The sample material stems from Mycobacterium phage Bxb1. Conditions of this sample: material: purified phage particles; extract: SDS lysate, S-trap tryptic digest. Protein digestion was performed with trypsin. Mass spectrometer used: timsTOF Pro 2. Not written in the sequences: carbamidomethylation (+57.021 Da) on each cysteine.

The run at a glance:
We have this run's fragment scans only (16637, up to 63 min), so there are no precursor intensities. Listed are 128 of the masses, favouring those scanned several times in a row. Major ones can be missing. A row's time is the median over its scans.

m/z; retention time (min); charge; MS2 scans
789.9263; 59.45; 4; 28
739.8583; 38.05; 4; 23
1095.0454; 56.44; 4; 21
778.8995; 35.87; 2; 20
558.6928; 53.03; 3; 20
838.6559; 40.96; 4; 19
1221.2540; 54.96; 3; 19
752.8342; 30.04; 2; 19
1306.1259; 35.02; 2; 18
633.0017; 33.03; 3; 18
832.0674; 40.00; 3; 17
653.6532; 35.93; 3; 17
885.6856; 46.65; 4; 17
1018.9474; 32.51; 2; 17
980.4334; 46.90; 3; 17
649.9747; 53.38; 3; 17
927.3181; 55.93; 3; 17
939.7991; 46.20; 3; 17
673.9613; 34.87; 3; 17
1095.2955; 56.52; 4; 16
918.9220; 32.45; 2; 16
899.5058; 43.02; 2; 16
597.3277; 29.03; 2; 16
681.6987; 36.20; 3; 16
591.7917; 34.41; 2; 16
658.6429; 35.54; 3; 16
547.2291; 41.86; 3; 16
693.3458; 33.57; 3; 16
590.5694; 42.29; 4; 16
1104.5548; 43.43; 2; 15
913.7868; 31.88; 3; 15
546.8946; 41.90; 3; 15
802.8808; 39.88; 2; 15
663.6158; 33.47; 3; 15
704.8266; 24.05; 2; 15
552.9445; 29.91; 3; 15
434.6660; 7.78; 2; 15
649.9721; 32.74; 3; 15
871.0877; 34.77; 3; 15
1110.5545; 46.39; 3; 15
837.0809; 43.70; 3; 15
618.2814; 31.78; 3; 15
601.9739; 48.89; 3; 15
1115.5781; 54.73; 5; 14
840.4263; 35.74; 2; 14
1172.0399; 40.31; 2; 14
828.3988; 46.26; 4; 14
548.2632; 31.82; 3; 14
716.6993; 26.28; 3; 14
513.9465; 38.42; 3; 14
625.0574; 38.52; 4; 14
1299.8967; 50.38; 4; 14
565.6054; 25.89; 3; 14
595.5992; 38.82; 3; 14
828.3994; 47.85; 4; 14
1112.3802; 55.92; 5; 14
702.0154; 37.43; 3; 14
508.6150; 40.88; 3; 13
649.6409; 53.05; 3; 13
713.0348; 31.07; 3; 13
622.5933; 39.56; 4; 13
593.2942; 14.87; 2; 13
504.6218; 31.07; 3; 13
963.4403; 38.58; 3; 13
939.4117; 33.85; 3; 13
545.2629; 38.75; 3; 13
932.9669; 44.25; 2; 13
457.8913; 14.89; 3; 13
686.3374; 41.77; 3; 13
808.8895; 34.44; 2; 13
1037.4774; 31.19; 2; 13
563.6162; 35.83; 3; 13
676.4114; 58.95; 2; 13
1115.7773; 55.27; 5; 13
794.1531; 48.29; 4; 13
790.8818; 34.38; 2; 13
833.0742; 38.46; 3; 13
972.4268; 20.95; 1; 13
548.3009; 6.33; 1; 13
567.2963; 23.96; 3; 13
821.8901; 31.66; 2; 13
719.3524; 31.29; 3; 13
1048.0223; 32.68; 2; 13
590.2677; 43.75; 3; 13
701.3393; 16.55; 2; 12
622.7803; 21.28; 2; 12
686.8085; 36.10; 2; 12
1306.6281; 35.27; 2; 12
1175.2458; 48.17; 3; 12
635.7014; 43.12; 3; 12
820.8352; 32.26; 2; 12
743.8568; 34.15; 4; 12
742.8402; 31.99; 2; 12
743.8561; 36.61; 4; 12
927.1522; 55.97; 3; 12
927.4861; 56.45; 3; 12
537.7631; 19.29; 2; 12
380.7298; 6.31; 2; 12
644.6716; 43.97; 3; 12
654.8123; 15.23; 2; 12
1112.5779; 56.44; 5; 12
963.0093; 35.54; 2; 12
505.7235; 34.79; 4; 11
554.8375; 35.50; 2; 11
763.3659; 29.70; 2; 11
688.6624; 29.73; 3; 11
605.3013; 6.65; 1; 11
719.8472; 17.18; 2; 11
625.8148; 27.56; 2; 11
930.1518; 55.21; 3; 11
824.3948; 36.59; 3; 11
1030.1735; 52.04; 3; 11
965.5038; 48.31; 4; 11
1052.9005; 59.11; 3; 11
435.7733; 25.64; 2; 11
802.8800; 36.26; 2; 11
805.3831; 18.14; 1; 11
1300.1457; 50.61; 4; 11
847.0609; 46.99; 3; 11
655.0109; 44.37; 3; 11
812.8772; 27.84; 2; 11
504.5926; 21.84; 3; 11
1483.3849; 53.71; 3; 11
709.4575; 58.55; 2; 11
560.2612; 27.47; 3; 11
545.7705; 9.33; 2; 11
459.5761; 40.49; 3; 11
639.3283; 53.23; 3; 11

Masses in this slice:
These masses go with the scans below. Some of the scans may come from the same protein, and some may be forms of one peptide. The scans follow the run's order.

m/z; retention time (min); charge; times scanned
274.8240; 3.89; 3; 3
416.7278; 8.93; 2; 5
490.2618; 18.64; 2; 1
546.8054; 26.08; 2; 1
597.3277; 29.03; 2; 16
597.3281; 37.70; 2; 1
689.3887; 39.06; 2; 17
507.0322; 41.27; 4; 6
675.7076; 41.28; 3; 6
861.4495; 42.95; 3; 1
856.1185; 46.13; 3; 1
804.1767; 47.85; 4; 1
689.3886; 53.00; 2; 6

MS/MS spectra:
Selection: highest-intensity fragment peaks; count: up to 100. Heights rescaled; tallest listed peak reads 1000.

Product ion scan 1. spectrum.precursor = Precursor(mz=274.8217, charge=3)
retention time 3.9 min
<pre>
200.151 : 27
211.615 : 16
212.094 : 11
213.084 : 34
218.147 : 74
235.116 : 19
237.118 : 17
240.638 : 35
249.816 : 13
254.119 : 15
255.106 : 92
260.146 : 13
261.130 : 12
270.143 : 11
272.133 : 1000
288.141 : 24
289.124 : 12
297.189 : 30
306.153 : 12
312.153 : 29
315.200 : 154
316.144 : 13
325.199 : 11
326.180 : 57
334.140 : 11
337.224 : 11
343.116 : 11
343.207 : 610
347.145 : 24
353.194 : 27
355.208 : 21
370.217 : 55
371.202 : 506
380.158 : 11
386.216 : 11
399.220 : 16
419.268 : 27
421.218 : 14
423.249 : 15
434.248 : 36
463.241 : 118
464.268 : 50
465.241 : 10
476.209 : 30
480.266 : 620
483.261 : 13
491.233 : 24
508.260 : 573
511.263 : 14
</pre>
Candidates:
1. RDVHPAK (prob. 85%)
Peak assignments: 272.133 b2, 480.266 a4, 343.207 a3, 508.260 b4, 371.202 b3, 315.200 y3, 255.106 b2-NH3, 218.147 y2, 434.248 y4-H2O, 297.189 y3-H2O, 353.194 b3-H2O, 491.233 b4-NH3, 235.116 int HP, 254.119 b2-H2O, 306.153 int HPA

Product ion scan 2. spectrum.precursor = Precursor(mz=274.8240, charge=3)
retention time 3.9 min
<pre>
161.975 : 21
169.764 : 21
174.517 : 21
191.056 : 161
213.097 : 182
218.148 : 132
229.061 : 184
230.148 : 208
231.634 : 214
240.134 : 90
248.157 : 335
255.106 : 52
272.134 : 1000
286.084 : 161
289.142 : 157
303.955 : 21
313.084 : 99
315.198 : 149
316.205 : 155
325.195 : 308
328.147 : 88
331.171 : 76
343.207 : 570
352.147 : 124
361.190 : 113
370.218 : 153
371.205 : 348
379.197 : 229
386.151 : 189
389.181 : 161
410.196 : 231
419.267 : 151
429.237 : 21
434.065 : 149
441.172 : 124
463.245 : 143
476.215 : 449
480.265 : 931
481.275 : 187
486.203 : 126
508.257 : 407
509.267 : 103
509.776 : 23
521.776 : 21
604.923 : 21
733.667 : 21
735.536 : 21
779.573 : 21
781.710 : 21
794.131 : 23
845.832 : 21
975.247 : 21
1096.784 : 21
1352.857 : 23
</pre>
The same precursor as scan 1 and at about the same time. Recurring here: scan 1's b2, b3, b4, y2 and y3.
Candidates:
1. RDVHPAK (prob. 90%)
Peak assignments: 272.134 b2, 480.265 a4, 343.207 a3, 508.257 b4, 371.205 b3, 315.198 y3, 218.148 y2, 255.106 b2-NH3

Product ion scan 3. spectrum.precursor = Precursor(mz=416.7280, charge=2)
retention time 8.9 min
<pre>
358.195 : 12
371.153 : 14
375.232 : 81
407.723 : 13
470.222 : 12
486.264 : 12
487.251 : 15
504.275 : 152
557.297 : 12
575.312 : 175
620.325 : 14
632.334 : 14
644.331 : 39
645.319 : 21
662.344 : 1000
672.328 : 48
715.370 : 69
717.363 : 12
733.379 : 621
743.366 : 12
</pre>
Candidates:
1. VASAETVR (prob. 99%)
Peak assignments: 662.344 y6, 733.379 y7, 575.312 y5, 504.275 y4, 375.232 y3, 715.370 y7-H2O, 644.331 y6-H2O, 645.319 y6-NH3, 487.251 y4-NH3, 407.723 prec-H2O^2, 557.297 y5-H2O, 486.264 y4-H2O

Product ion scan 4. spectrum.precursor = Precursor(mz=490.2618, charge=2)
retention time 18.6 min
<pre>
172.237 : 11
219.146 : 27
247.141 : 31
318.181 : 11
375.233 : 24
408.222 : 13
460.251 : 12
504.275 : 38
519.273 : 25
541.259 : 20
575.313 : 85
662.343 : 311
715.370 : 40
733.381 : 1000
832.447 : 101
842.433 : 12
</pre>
Compared with scan 3, this peptide measures about 147.07 Da heavier. The peaks in common include that scan's y3, y4, y5, y6 and y7.
Candidates:
1. FVASAETVR (prob. 99%)
Peak assignments: 733.381 y7, 662.343 y6, 832.447 y8, 575.313 y5, 715.370 y7-H2O, 504.275 y4, 247.141 b2, 219.146 a2, 375.233 y3, 318.181 b3

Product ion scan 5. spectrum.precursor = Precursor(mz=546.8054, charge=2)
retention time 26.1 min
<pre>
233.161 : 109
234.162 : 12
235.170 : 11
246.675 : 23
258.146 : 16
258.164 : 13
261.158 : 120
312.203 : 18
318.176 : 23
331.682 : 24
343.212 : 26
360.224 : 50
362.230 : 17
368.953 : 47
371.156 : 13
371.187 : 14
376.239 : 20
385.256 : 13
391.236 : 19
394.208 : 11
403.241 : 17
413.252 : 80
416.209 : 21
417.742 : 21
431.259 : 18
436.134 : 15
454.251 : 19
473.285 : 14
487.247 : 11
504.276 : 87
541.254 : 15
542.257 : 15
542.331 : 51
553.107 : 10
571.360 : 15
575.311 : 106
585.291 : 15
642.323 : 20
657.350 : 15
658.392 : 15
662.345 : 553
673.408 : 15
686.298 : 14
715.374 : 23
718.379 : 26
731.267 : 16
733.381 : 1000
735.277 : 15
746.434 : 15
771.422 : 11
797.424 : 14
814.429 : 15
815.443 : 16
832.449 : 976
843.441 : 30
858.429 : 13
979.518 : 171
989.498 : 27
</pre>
Against scan 4, this peptide measures about 113.09 Da heavier. The peaks in common include scan 4's y4, y5, y6, y7 and y8. Moved by the same mass: that scan's b2 to 360.224 (b3 here), b3 to 431.259 (b4 here).
Candidates:
1. IFVASAETVR (prob. 99%)
Peak assignments: 733.381 y7, 832.449 y8, 662.345 y6, 979.518 y9, 261.158 b2, 233.161 a2, 575.311 y5, 504.276 y4, 413.252 b4-H2O, 360.224 b3, 718.379 b7, 715.374 y7-H2O, 431.259 b4, 258.146 int VAS, 814.429 y8-H2O, 487.247 y4-NH3

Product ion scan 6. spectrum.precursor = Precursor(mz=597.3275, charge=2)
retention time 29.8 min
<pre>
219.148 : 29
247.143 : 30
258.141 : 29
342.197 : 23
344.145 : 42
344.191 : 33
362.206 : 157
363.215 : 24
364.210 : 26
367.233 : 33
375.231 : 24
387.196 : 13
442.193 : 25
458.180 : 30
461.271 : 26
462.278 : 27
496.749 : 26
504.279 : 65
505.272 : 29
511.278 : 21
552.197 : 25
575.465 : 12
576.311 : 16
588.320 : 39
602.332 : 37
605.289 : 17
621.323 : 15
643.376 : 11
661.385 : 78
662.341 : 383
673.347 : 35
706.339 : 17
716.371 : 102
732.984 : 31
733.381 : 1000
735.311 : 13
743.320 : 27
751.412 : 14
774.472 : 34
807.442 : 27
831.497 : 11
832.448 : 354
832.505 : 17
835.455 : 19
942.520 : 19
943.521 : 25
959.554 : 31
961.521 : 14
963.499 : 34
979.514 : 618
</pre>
Compared with scan 5, this peptide measures about 101.04 Da heavier. The peaks in common include that scan's y4, y6, y7, y8 and y9. Shifted by that mass: scan 5's b2 to 362.206 (b3 here), b3 to 461.271 (b4 here).
Candidates:
1. TIFVASAETVR (prob. 99%)
Peak assignments: 733.381 y7, 979.514 y9, 662.341 y6, 832.448 y8, 362.206 b3, 504.279 y4, 588.320 prec-H2O^2, 344.191 b3-H2O, 247.143 int FV, 219.148 int FV-CO, 258.141 int VAS, 461.271 b4, 375.231 y3

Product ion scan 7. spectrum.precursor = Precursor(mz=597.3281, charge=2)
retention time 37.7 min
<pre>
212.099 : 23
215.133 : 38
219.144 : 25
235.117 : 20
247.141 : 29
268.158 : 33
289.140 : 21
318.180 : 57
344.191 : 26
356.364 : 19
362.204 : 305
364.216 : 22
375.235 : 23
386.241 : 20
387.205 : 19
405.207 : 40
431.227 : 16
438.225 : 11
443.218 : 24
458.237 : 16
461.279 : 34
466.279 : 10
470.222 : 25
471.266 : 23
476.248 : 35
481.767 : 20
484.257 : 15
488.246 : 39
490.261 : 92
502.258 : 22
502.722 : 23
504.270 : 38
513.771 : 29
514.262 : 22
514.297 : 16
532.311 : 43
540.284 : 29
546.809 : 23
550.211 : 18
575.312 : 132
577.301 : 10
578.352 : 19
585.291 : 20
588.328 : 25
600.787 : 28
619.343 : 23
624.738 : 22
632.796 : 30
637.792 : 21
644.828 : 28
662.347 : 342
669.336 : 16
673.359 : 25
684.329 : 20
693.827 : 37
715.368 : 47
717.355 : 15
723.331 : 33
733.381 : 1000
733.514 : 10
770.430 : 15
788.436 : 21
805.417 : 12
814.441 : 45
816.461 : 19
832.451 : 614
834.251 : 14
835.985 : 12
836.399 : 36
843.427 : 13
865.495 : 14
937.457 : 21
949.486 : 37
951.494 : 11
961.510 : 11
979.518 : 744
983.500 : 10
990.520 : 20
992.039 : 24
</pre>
The same precursor as scan 6, but 8 min later. Shared peaks include that scan's b3, b4, y3, y4, y6, y7, y8 and y9.
Candidates:
1. TIFVASAETVR (prob. 99%)
Peak assignments: 733.381 y7, 979.518 y9, 832.451 y8, 662.347 y6, 362.204 b3, 575.312 y5, 490.261 y9^2, 318.180 int FVA, 715.368 y7-H2O, 814.441 y8-H2O, 532.311 b5, 504.270 y4, 461.279 b4, 344.191 b3-H2O, 588.328 prec-H2O^2, 375.235 y3, 619.343 b6, 546.809 y10^2, 514.297 b5-H2O, 961.510 y9-H2O

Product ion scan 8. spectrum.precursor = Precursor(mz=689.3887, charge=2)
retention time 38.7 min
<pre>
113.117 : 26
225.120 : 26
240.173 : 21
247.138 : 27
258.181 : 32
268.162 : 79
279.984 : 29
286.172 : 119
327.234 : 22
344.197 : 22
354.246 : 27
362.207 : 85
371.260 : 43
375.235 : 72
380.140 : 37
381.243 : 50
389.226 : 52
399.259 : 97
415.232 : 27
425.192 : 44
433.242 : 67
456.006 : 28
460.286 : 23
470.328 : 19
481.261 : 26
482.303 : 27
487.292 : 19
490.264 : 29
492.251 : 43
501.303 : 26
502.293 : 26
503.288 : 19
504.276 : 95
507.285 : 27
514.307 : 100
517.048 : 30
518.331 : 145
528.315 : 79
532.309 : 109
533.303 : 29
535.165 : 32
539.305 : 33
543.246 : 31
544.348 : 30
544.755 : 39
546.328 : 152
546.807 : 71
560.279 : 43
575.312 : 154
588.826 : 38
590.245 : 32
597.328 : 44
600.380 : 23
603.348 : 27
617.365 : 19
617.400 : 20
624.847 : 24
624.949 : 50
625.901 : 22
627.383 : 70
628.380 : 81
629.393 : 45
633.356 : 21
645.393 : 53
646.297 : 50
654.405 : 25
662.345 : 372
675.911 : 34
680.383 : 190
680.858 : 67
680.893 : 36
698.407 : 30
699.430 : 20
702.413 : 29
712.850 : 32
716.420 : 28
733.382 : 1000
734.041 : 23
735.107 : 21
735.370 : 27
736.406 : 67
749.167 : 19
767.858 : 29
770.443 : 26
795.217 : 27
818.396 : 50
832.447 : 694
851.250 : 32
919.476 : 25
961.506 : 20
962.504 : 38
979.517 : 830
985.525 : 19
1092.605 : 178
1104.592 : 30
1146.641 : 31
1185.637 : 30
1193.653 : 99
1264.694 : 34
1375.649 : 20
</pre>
Against scan 7, the neutral mass is about 184.12 Da heavier. Shared peaks include that scan's y4, y5, y6, y7, y8, y9, y9^2 and y10^2. Moved by the same mass: that scan's b3 to 546.328 (b5 here), b4 to 645.393 (b6 here).
Candidates:
1. IATIFVASAETVR (prob. 99%)
Peak assignments: 733.382 y7, 979.517 y9, 832.447 y8, 662.345 y6, 680.383 prec-H2O^2, 1092.605 y10, 575.312 y5, 546.328 b5, 518.331 a5, 286.172 b3, 1193.653 y11, 399.259 b4, 504.276 y4, 362.207 int TIF, 528.315 b5-H2O, 268.162 b3-H2O, 375.235 y3, 546.807 y10^2, 627.383 b6-H2O, 433.242 int ATIF, 645.393 b6, 381.243 b4-H2O, 597.328 y11^2, 962.504 y9-NH3, 1264.694 y12, 258.181 a3, 1104.592 b11, 1185.637 b12-H2O, 490.264 y9^2, 481.261 y9-H2O^2, 344.197 int TIF-H2O, 617.400 a6, 961.506 y9-H2O, 985.525 b10-H2O

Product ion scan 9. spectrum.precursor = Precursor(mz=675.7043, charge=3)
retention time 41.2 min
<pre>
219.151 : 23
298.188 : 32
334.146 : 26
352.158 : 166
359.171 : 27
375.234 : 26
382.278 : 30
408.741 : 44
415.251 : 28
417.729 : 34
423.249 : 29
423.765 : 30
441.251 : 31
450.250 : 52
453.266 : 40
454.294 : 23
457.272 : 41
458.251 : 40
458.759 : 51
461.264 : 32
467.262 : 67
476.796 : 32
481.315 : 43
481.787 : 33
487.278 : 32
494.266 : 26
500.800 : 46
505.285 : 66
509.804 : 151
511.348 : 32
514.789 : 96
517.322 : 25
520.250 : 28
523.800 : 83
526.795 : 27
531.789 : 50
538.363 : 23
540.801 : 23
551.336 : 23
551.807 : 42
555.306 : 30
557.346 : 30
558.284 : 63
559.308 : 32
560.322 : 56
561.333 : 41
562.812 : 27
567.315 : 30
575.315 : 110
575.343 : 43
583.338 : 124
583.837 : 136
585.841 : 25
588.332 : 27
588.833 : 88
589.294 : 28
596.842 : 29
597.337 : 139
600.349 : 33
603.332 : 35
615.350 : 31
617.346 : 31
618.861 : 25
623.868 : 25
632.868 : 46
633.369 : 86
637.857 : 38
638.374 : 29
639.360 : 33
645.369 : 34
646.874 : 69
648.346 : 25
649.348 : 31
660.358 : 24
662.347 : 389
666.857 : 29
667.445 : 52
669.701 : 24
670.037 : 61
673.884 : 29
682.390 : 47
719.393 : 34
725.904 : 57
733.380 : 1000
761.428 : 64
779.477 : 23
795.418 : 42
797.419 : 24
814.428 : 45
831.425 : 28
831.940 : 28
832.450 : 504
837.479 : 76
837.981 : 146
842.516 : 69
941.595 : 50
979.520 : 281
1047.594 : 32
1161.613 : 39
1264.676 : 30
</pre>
Relative to scan 8, this peptide measures about 647.33 Da heavier. Shared peaks include that scan's y3, y5, y6, y7, y8, y9 and y12.
Candidates:
1. DVHPAKIATIFVASAETVR (prob. 99%)
Peak assignments: 733.380 y7, 832.450 y8, 662.347 y6, 979.520 y9, 352.158 b3, 837.981 y16^2 13C, 597.337 b11^2, 575.315 y5, 523.800 b10^2, 837.479 y16^2, 646.874 b12^2, 467.262 b9^2, 761.428 b7, 558.284 y5-NH3, 670.037 prec-NH3^3, 725.904 b14^2, 682.390 b13^2, 481.315 int PAKIA, 458.251 b9-H2O^2, 637.857 b12-H2O^2, 1264.676 y12, 673.884 b13-NH3^2, 520.250 b5, 588.332 b11-H2O^2, 334.146 b3-H2O, 375.234 y3, 648.346 b6, 669.701 prec-H2O^3

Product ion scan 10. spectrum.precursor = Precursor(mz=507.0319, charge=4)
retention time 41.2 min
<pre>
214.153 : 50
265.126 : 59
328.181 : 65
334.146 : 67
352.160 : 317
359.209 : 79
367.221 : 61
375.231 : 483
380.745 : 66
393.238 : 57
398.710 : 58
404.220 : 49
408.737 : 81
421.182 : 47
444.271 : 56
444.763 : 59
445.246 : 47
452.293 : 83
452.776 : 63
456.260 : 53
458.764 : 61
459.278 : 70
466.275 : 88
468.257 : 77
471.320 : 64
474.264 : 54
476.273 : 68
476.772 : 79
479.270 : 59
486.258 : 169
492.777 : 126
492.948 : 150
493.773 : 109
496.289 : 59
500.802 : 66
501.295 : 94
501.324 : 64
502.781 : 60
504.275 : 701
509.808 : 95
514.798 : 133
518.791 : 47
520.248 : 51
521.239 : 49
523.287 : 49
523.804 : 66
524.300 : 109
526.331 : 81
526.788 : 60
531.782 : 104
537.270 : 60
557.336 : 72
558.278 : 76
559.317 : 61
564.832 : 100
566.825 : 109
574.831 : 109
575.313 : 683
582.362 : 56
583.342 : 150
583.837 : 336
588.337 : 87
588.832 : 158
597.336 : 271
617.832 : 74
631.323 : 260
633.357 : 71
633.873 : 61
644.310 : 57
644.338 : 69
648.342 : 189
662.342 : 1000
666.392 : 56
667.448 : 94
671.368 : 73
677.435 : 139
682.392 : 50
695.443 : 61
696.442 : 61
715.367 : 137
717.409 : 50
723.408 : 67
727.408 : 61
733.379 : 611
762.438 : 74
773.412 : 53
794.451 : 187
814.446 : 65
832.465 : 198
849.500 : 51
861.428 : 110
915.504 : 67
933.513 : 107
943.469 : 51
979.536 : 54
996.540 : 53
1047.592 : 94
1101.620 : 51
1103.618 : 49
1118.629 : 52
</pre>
Same neutral mass as scan 9, in a different charge state and at about the same time. The peaks in common include that scan's b6, b10^2, b11^2, b13^2, y3, y5, y6 and y7.
Candidates:
1. DVHPAKIATIFVASAETVR (prob. 99%)
Peak assignments: 662.342 y6, 504.275 y4, 575.313 y5, 733.379 y7, 375.231 y3, 352.160 b3, 597.336 b11^2, 631.323 b6-NH3, 832.465 b8, 648.342 b6, 486.258 y4-H2O, 588.832 b11-NH3^2, 715.367 y7-H2O, 514.798 b10-H2O^2, 933.513 b9, 588.337 b11-H2O^2, 558.278 y5-NH3, 644.338 y6-H2O, 334.146 b3-H2O, 915.504 b9-H2O, 523.804 b10^2, 814.446 b8-H2O, 502.781 prec-NH3^4, 582.362 int PAKIAT, 520.248 b5, 682.392 b13^2

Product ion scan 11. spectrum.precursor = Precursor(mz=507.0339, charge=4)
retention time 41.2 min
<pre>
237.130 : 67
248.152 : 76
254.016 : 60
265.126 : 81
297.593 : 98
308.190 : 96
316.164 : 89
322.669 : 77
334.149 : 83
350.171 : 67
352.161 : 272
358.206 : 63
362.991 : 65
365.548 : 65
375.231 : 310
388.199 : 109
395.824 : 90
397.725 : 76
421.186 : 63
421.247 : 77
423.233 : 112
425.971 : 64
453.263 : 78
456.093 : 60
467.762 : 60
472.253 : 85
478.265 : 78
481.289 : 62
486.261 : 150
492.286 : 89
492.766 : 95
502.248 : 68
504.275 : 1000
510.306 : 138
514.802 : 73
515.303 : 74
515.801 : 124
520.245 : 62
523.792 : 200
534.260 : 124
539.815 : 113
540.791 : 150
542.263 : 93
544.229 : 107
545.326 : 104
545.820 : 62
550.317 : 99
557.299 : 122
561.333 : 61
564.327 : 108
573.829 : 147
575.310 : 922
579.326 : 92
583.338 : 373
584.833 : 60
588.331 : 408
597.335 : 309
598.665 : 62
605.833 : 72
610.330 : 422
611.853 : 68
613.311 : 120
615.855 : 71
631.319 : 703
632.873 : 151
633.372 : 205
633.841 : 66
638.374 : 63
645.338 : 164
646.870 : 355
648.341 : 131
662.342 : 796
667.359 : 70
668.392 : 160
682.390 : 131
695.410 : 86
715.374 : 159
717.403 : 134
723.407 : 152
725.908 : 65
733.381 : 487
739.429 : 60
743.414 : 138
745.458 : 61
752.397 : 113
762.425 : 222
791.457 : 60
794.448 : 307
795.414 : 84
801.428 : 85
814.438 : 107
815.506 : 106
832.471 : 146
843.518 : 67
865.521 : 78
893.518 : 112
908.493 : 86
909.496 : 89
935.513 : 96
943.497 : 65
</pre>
The same precursor as scan 10 and at about the same time. Recurring here: scan 10's b8, b11^2, b13^2, y3, y4, y5, y6 and y7.
Candidates:
1. DVHPAKIATIFVASAETVR (prob. 99%)
Peak assignments: 504.275 y4, 575.310 y5, 662.342 y6, 631.319 b6-NH3, 733.381 y7, 588.331 b11-H2O^2, 646.870 b12^2, 375.231 y3, 597.335 b11^2, 352.161 b3, 715.374 y7-H2O, 486.261 y4-H2O, 832.471 b8, 743.414 b7-H2O, 717.403 b14-NH3^2, 648.341 b6, 682.390 b13^2, 557.299 y5-H2O, 814.438 y8-H2O, 316.164 b6-NH3^2, 334.149 b3-H2O, 322.669 y6-H2O^2, 515.303 b10-H2O^2 13C, 514.802 b10-H2O^2, 502.248 b5-H2O, 725.908 b14^2, 358.206 y3-NH3, 520.245 b5

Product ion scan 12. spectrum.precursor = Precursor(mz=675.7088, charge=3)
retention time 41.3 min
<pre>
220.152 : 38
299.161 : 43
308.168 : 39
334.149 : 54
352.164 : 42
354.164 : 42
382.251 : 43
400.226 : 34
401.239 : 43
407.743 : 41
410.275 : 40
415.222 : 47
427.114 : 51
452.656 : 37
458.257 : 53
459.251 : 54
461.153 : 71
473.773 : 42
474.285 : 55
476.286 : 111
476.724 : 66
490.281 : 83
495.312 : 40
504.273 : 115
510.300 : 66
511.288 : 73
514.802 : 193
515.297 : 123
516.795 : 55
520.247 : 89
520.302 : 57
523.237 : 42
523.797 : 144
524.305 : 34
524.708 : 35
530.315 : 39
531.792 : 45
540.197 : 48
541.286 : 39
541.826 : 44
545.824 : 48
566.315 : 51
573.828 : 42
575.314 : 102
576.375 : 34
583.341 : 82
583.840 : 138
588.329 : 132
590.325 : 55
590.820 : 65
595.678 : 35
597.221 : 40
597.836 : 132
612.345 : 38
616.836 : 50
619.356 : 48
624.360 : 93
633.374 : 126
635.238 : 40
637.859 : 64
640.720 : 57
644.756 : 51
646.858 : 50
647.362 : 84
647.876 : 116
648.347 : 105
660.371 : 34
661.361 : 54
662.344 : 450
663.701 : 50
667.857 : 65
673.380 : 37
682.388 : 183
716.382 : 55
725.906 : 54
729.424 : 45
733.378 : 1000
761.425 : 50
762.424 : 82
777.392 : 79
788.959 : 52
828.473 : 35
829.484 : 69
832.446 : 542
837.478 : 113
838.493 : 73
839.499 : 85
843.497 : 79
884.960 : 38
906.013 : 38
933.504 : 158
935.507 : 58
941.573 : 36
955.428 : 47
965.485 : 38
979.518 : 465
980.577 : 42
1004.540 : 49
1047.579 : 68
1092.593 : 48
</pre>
Same neutral mass as scan 11, at another charge and at about the same time. Shared peaks include scan 11's b6, b12^2, b13^2, b14^2, y4, y5, y6 and y7.
Candidates:
1. DVHPAKIATIFVASAETVR (prob. 99%)
Peak assignments: 733.378 y7, 832.446 y8, 979.518 y9, 662.344 y6, 514.802 b10-H2O^2, 682.388 b13^2, 933.504 b9, 523.797 b10^2, 588.329 b11-H2O^2, 515.297 b10-NH3^2, 504.273 y4, 837.478 y16^2, 648.347 b6, 575.314 y5, 520.247 b5, 637.859 b12-H2O^2, 725.906 b14^2, 334.149 b3-H2O, 458.257 b9-H2O^2, 788.959 y15^2, 646.858 b12^2, 761.425 b7, 1092.593 y10, 352.164 b3, 410.275 int PAKI, 906.013 y17^2, 673.380 b13-H2O^2, 828.473 y16-H2O^2

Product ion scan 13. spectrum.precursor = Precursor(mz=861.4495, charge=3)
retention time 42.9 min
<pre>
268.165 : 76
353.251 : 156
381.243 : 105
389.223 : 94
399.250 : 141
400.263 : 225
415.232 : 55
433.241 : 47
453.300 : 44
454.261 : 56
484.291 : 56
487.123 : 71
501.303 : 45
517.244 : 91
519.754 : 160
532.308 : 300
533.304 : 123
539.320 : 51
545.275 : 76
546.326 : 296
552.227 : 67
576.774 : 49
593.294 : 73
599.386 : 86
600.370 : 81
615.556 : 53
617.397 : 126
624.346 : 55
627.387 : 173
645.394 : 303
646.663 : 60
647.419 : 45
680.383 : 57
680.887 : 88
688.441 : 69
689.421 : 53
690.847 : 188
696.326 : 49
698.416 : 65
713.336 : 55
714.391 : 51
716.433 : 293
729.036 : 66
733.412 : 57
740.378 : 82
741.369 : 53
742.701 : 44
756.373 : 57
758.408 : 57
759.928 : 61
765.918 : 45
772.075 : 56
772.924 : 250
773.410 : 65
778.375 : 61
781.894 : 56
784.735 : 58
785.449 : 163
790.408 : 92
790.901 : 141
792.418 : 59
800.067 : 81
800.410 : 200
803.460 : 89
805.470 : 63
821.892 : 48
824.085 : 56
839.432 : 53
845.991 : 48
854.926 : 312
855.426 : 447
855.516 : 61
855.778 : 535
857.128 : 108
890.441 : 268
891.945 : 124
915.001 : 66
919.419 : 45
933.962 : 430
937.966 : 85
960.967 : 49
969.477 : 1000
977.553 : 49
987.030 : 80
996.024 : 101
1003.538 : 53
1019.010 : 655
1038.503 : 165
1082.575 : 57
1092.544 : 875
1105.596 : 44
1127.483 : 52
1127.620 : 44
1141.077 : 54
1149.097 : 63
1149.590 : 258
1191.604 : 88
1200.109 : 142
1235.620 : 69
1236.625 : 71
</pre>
Relative to scan 8, the neutral mass is about 1204.56 Da heavier. The peaks in common include scan 8's b5 and b6. Shifted by that mass, divided by the ion's charge: scan 8's y9^2 to 1092.544 (y20^2 here), y10^2 to 1149.097 (y21^2 here).
Candidates:
1. IATIFVASAETVRANPANYLGTM[Oxidation]R (prob. 98%)
Peak assignments: 969.477 y18^2, 1092.544 y20^2, 1019.010 y19^2, 855.778 prec-NH3^3, 855.426 y15^2 13C, 933.962 y17^2, 854.926 y15^2, 645.394 b6, 546.326 b5, 716.433 b7, 890.441 y16^2, 772.924 b15^2, 627.387 b6-H2O, 1038.503 y9, 785.449 b8-H2O, 519.754 y9^2, 617.397 a6, 381.243 b4-H2O, 790.408 y14^2, 803.460 b8, 680.887 b13^2 13C, 268.165 b3-H2O, 688.441 a7, 698.416 b7-H2O, 1149.097 y21^2, 680.383 b13^2, 756.373 y6, 758.408 y14-CH4SO^2, 781.894 y14-NH3^2, 1003.538 b10, 576.774 y10^2, 960.967 y18-NH3^2, 433.241 int ATIF

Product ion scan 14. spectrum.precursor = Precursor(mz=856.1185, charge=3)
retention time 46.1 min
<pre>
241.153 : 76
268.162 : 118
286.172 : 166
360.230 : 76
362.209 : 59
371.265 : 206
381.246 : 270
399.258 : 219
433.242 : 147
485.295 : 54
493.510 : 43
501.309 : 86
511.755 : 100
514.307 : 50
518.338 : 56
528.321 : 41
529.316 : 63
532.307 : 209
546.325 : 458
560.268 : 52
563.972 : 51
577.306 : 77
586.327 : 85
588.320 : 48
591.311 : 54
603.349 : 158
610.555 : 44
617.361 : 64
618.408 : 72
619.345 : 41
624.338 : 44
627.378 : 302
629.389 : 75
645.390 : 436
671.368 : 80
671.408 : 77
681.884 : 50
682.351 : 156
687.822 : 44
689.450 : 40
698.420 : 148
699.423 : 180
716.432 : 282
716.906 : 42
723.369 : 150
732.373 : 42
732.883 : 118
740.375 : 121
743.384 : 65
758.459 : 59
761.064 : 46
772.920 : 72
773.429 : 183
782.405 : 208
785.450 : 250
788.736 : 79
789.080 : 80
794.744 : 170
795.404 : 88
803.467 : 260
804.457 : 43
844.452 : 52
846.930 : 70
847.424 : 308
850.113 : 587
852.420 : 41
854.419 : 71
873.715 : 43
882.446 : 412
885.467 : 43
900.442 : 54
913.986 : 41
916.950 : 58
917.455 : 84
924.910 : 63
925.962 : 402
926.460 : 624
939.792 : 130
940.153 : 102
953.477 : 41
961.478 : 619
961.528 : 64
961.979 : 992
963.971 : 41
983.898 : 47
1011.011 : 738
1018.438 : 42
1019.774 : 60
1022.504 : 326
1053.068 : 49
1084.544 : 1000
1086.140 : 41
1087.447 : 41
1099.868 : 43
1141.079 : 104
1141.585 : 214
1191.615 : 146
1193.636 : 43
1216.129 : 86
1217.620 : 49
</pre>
Against scan 13, this peptide measures about 15.99 Da lighter. The peaks in common include scan 13's b5, b6, b7, b8 and b15^2. Moved by the same mass, divided by the ion's charge: that scan's y6 to 740.375, y9 to 1022.504, y9^2 to 511.755, y14^2 to 782.405, y15^2 to 846.930.
Candidates:
1. IATIFVASAETVRANPANYLGTMR (prob. 99%)
Peak assignments: 1084.544 y20^2, 961.979 y18^2 13C, 1011.011 y19^2, 926.460 y17^2 13C, 961.478 y18^2, 850.113 prec-H2O^3, 546.325 b5, 645.390 b6, 882.446 y16^2, 925.962 y17^2, 1022.504 y9, 627.378 b6-H2O, 716.432 b7, 381.246 b4-H2O, 803.467 b8, 785.450 b8-H2O, 399.258 b4, 1141.585 y21^2 13C, 782.405 y14^2, 371.265 a4, 794.744 y22^3, 286.172 b3, 682.351 y12^2, 723.369 y13-NH3^2, 698.420 b7-H2O, 433.242 int ATIF, 1191.615 y22^2, 740.375 y6, 268.162 b3-H2O, 1141.079 y21^2, 511.755 y9^2, 917.455 y17-NH3^2, 671.368 b13-H2O^2, 577.306 y5, 772.920 b15^2, 854.419 y7, 846.930 y15^2, 362.209 int TIF, 916.950 y17-H2O^2, 560.268 y10-NH3^2, 761.064 y21^3, 528.321 b5-H2O, 913.986 b18^2

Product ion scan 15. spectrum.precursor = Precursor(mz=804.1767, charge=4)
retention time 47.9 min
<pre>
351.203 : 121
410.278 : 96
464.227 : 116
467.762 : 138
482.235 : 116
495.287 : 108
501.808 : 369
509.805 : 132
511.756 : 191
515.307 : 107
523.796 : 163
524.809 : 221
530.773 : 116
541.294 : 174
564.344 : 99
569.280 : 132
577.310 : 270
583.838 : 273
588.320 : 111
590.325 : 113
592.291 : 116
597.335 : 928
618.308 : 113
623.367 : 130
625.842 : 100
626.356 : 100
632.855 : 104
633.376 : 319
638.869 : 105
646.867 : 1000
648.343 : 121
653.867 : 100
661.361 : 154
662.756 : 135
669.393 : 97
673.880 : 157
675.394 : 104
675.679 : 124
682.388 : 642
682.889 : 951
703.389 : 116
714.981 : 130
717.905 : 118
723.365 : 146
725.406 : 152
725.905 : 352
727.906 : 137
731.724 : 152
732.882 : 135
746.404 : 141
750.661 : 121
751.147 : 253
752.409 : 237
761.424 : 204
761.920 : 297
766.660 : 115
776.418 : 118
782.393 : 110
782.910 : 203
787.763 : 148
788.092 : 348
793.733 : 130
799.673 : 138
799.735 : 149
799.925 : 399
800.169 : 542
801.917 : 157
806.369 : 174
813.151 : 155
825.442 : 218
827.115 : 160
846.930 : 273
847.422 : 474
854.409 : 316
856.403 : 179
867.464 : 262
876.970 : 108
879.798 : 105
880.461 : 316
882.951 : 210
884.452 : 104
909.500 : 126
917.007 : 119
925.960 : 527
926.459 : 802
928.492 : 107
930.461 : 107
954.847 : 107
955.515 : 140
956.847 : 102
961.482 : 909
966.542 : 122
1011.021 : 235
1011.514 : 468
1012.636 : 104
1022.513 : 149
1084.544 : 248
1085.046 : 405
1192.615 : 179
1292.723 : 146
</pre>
Relative to scan 14, the neutral mass is about 647.34 Da heavier. The peaks in common include that scan's y9, y9^2, y14^2, y15^2, y17^2, y18^2, y19^2 and y20^2. Moved by the same mass: that scan's b6 to 1292.723 (b12 here).
Candidates:
1. DVHPAKIATIFVASAETVRANPANYLGTMR (prob. 99%)
Peak assignments: 646.867 b12^2, 682.889 b13^2 13C, 597.335 b11^2, 961.482 y18^2, 926.459 y17^2 13C, 682.388 b13^2, 800.169 prec-NH3^4 13C, 925.960 y17^2, 1011.514 y19^2 13C, 1085.046 y20^2 13C, 799.925 prec-NH3^4, 725.905 b14^2, 854.409 y7, 846.930 y15^2, 577.310 y5, 867.464 b17-H2O^2, 1084.544 y20^2, 752.409 b15-H2O^2, 1011.021 y19^2, 825.442 b24^3, 761.424 b7, 511.756 y9^2, 523.796 b10^2, 673.880 b13-NH3^2, 1022.513 y9, 723.365 y20^3, 1292.723 b12, 799.673 prec-H2O^4, 648.343 b6, 917.007 b18-H2O^2, 464.227 y4, 782.393 y14^2, 954.847 y27^3, 879.798 b25^3

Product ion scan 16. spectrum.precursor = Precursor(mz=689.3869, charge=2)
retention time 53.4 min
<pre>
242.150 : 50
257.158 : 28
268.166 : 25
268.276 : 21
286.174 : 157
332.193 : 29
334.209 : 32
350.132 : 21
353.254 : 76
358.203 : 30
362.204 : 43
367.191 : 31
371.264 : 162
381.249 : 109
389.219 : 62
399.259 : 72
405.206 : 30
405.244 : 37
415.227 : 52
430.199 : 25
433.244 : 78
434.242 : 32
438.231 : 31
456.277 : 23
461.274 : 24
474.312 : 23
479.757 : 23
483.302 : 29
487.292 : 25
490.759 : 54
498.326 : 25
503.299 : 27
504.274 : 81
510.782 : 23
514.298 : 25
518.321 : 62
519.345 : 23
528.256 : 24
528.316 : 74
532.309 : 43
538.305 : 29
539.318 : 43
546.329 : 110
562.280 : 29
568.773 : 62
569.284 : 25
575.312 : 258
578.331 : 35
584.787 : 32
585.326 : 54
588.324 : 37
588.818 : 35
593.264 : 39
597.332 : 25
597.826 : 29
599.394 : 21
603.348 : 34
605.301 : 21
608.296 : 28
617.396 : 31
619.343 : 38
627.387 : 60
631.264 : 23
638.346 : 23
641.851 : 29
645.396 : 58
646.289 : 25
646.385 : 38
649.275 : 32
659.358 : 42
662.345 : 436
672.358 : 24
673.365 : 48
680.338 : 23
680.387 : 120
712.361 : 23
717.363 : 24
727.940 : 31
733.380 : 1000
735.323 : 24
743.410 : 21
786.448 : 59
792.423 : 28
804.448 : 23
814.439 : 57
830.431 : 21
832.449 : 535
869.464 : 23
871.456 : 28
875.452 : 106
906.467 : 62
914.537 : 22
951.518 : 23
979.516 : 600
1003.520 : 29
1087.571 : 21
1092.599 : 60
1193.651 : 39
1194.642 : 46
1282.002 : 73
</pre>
Same precursor as scan 8, but 15 min later. The peaks in common include scan 8's y5, y6, y7, y8, y9, y10, y11 and y11^2.
Candidates:
1. IATIFVASAETVR (prob. 99%)
Peak assignments: 733.380 y7, 979.516 y9, 832.449 y8, 662.345 y6, 575.312 y5, 371.264 a4, 286.174 b3, 680.387 prec-H2O^2, 546.329 b5, 381.249 b4-H2O, 504.274 y4, 433.244 int ATIF, 528.316 b5-H2O, 399.259 b4, 627.387 b6-H2O, 1092.599 y10, 645.396 b6, 814.439 y8-H2O, 362.204 int TIF, 1193.651 y11, 588.324 y11-H2O^2, 588.818 y11-NH3^2, 367.191 y7^2, 617.396 a6, 358.203 y3-NH3, 257.158 y2-NH3, 268.166 b3-H2O, 597.332 y11^2, 461.274 int TIFV

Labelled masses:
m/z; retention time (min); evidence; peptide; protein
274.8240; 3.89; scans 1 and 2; RDVHPAK; Major capsid protein (Q9B0A7)
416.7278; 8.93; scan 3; VASAETVR; Major capsid protein (Q9B0A7)
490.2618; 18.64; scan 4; FVASAETVR; Major capsid protein (Q9B0A7)
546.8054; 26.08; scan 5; IFVASAETVR; Major capsid protein (Q9B0A7)
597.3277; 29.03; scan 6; TIFVASAETVR; Major capsid protein (Q9B0A7)
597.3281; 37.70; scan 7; TIFVASAETVR; Major capsid protein (Q9B0A7)
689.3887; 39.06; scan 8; IATIFVASAETVR; Major capsid protein (Q9B0A7)
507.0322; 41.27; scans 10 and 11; DVHPAKIATIFVASAETVR; Major capsid protein (Q9B0A7)
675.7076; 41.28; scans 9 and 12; DVHPAKIATIFVASAETVR; Major capsid protein (Q9B0A7)
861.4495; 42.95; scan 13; IATIFVASAETVRANPANYLGTM[Oxidation]R; Major capsid protein (Q9B0A7)
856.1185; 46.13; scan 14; IATIFVASAETVRANPANYLGTMR; Major capsid protein (Q9B0A7)
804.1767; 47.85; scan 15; DVHPAKIATIFVASAETVRANPANYLGTMR; Major capsid protein (Q9B0A7)
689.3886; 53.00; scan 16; IATIFVASAETVR; Major capsid protein (Q9B0A7)

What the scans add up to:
- Scans 1, 2, 3, 4, 5, 6, 7, 8, 9, 10, 11, 12, 13, 14, 15 and 16: 9 peptides of Major capsid protein (14, Q9B0A7). These scans cover residues 84-114 of its 397 residues.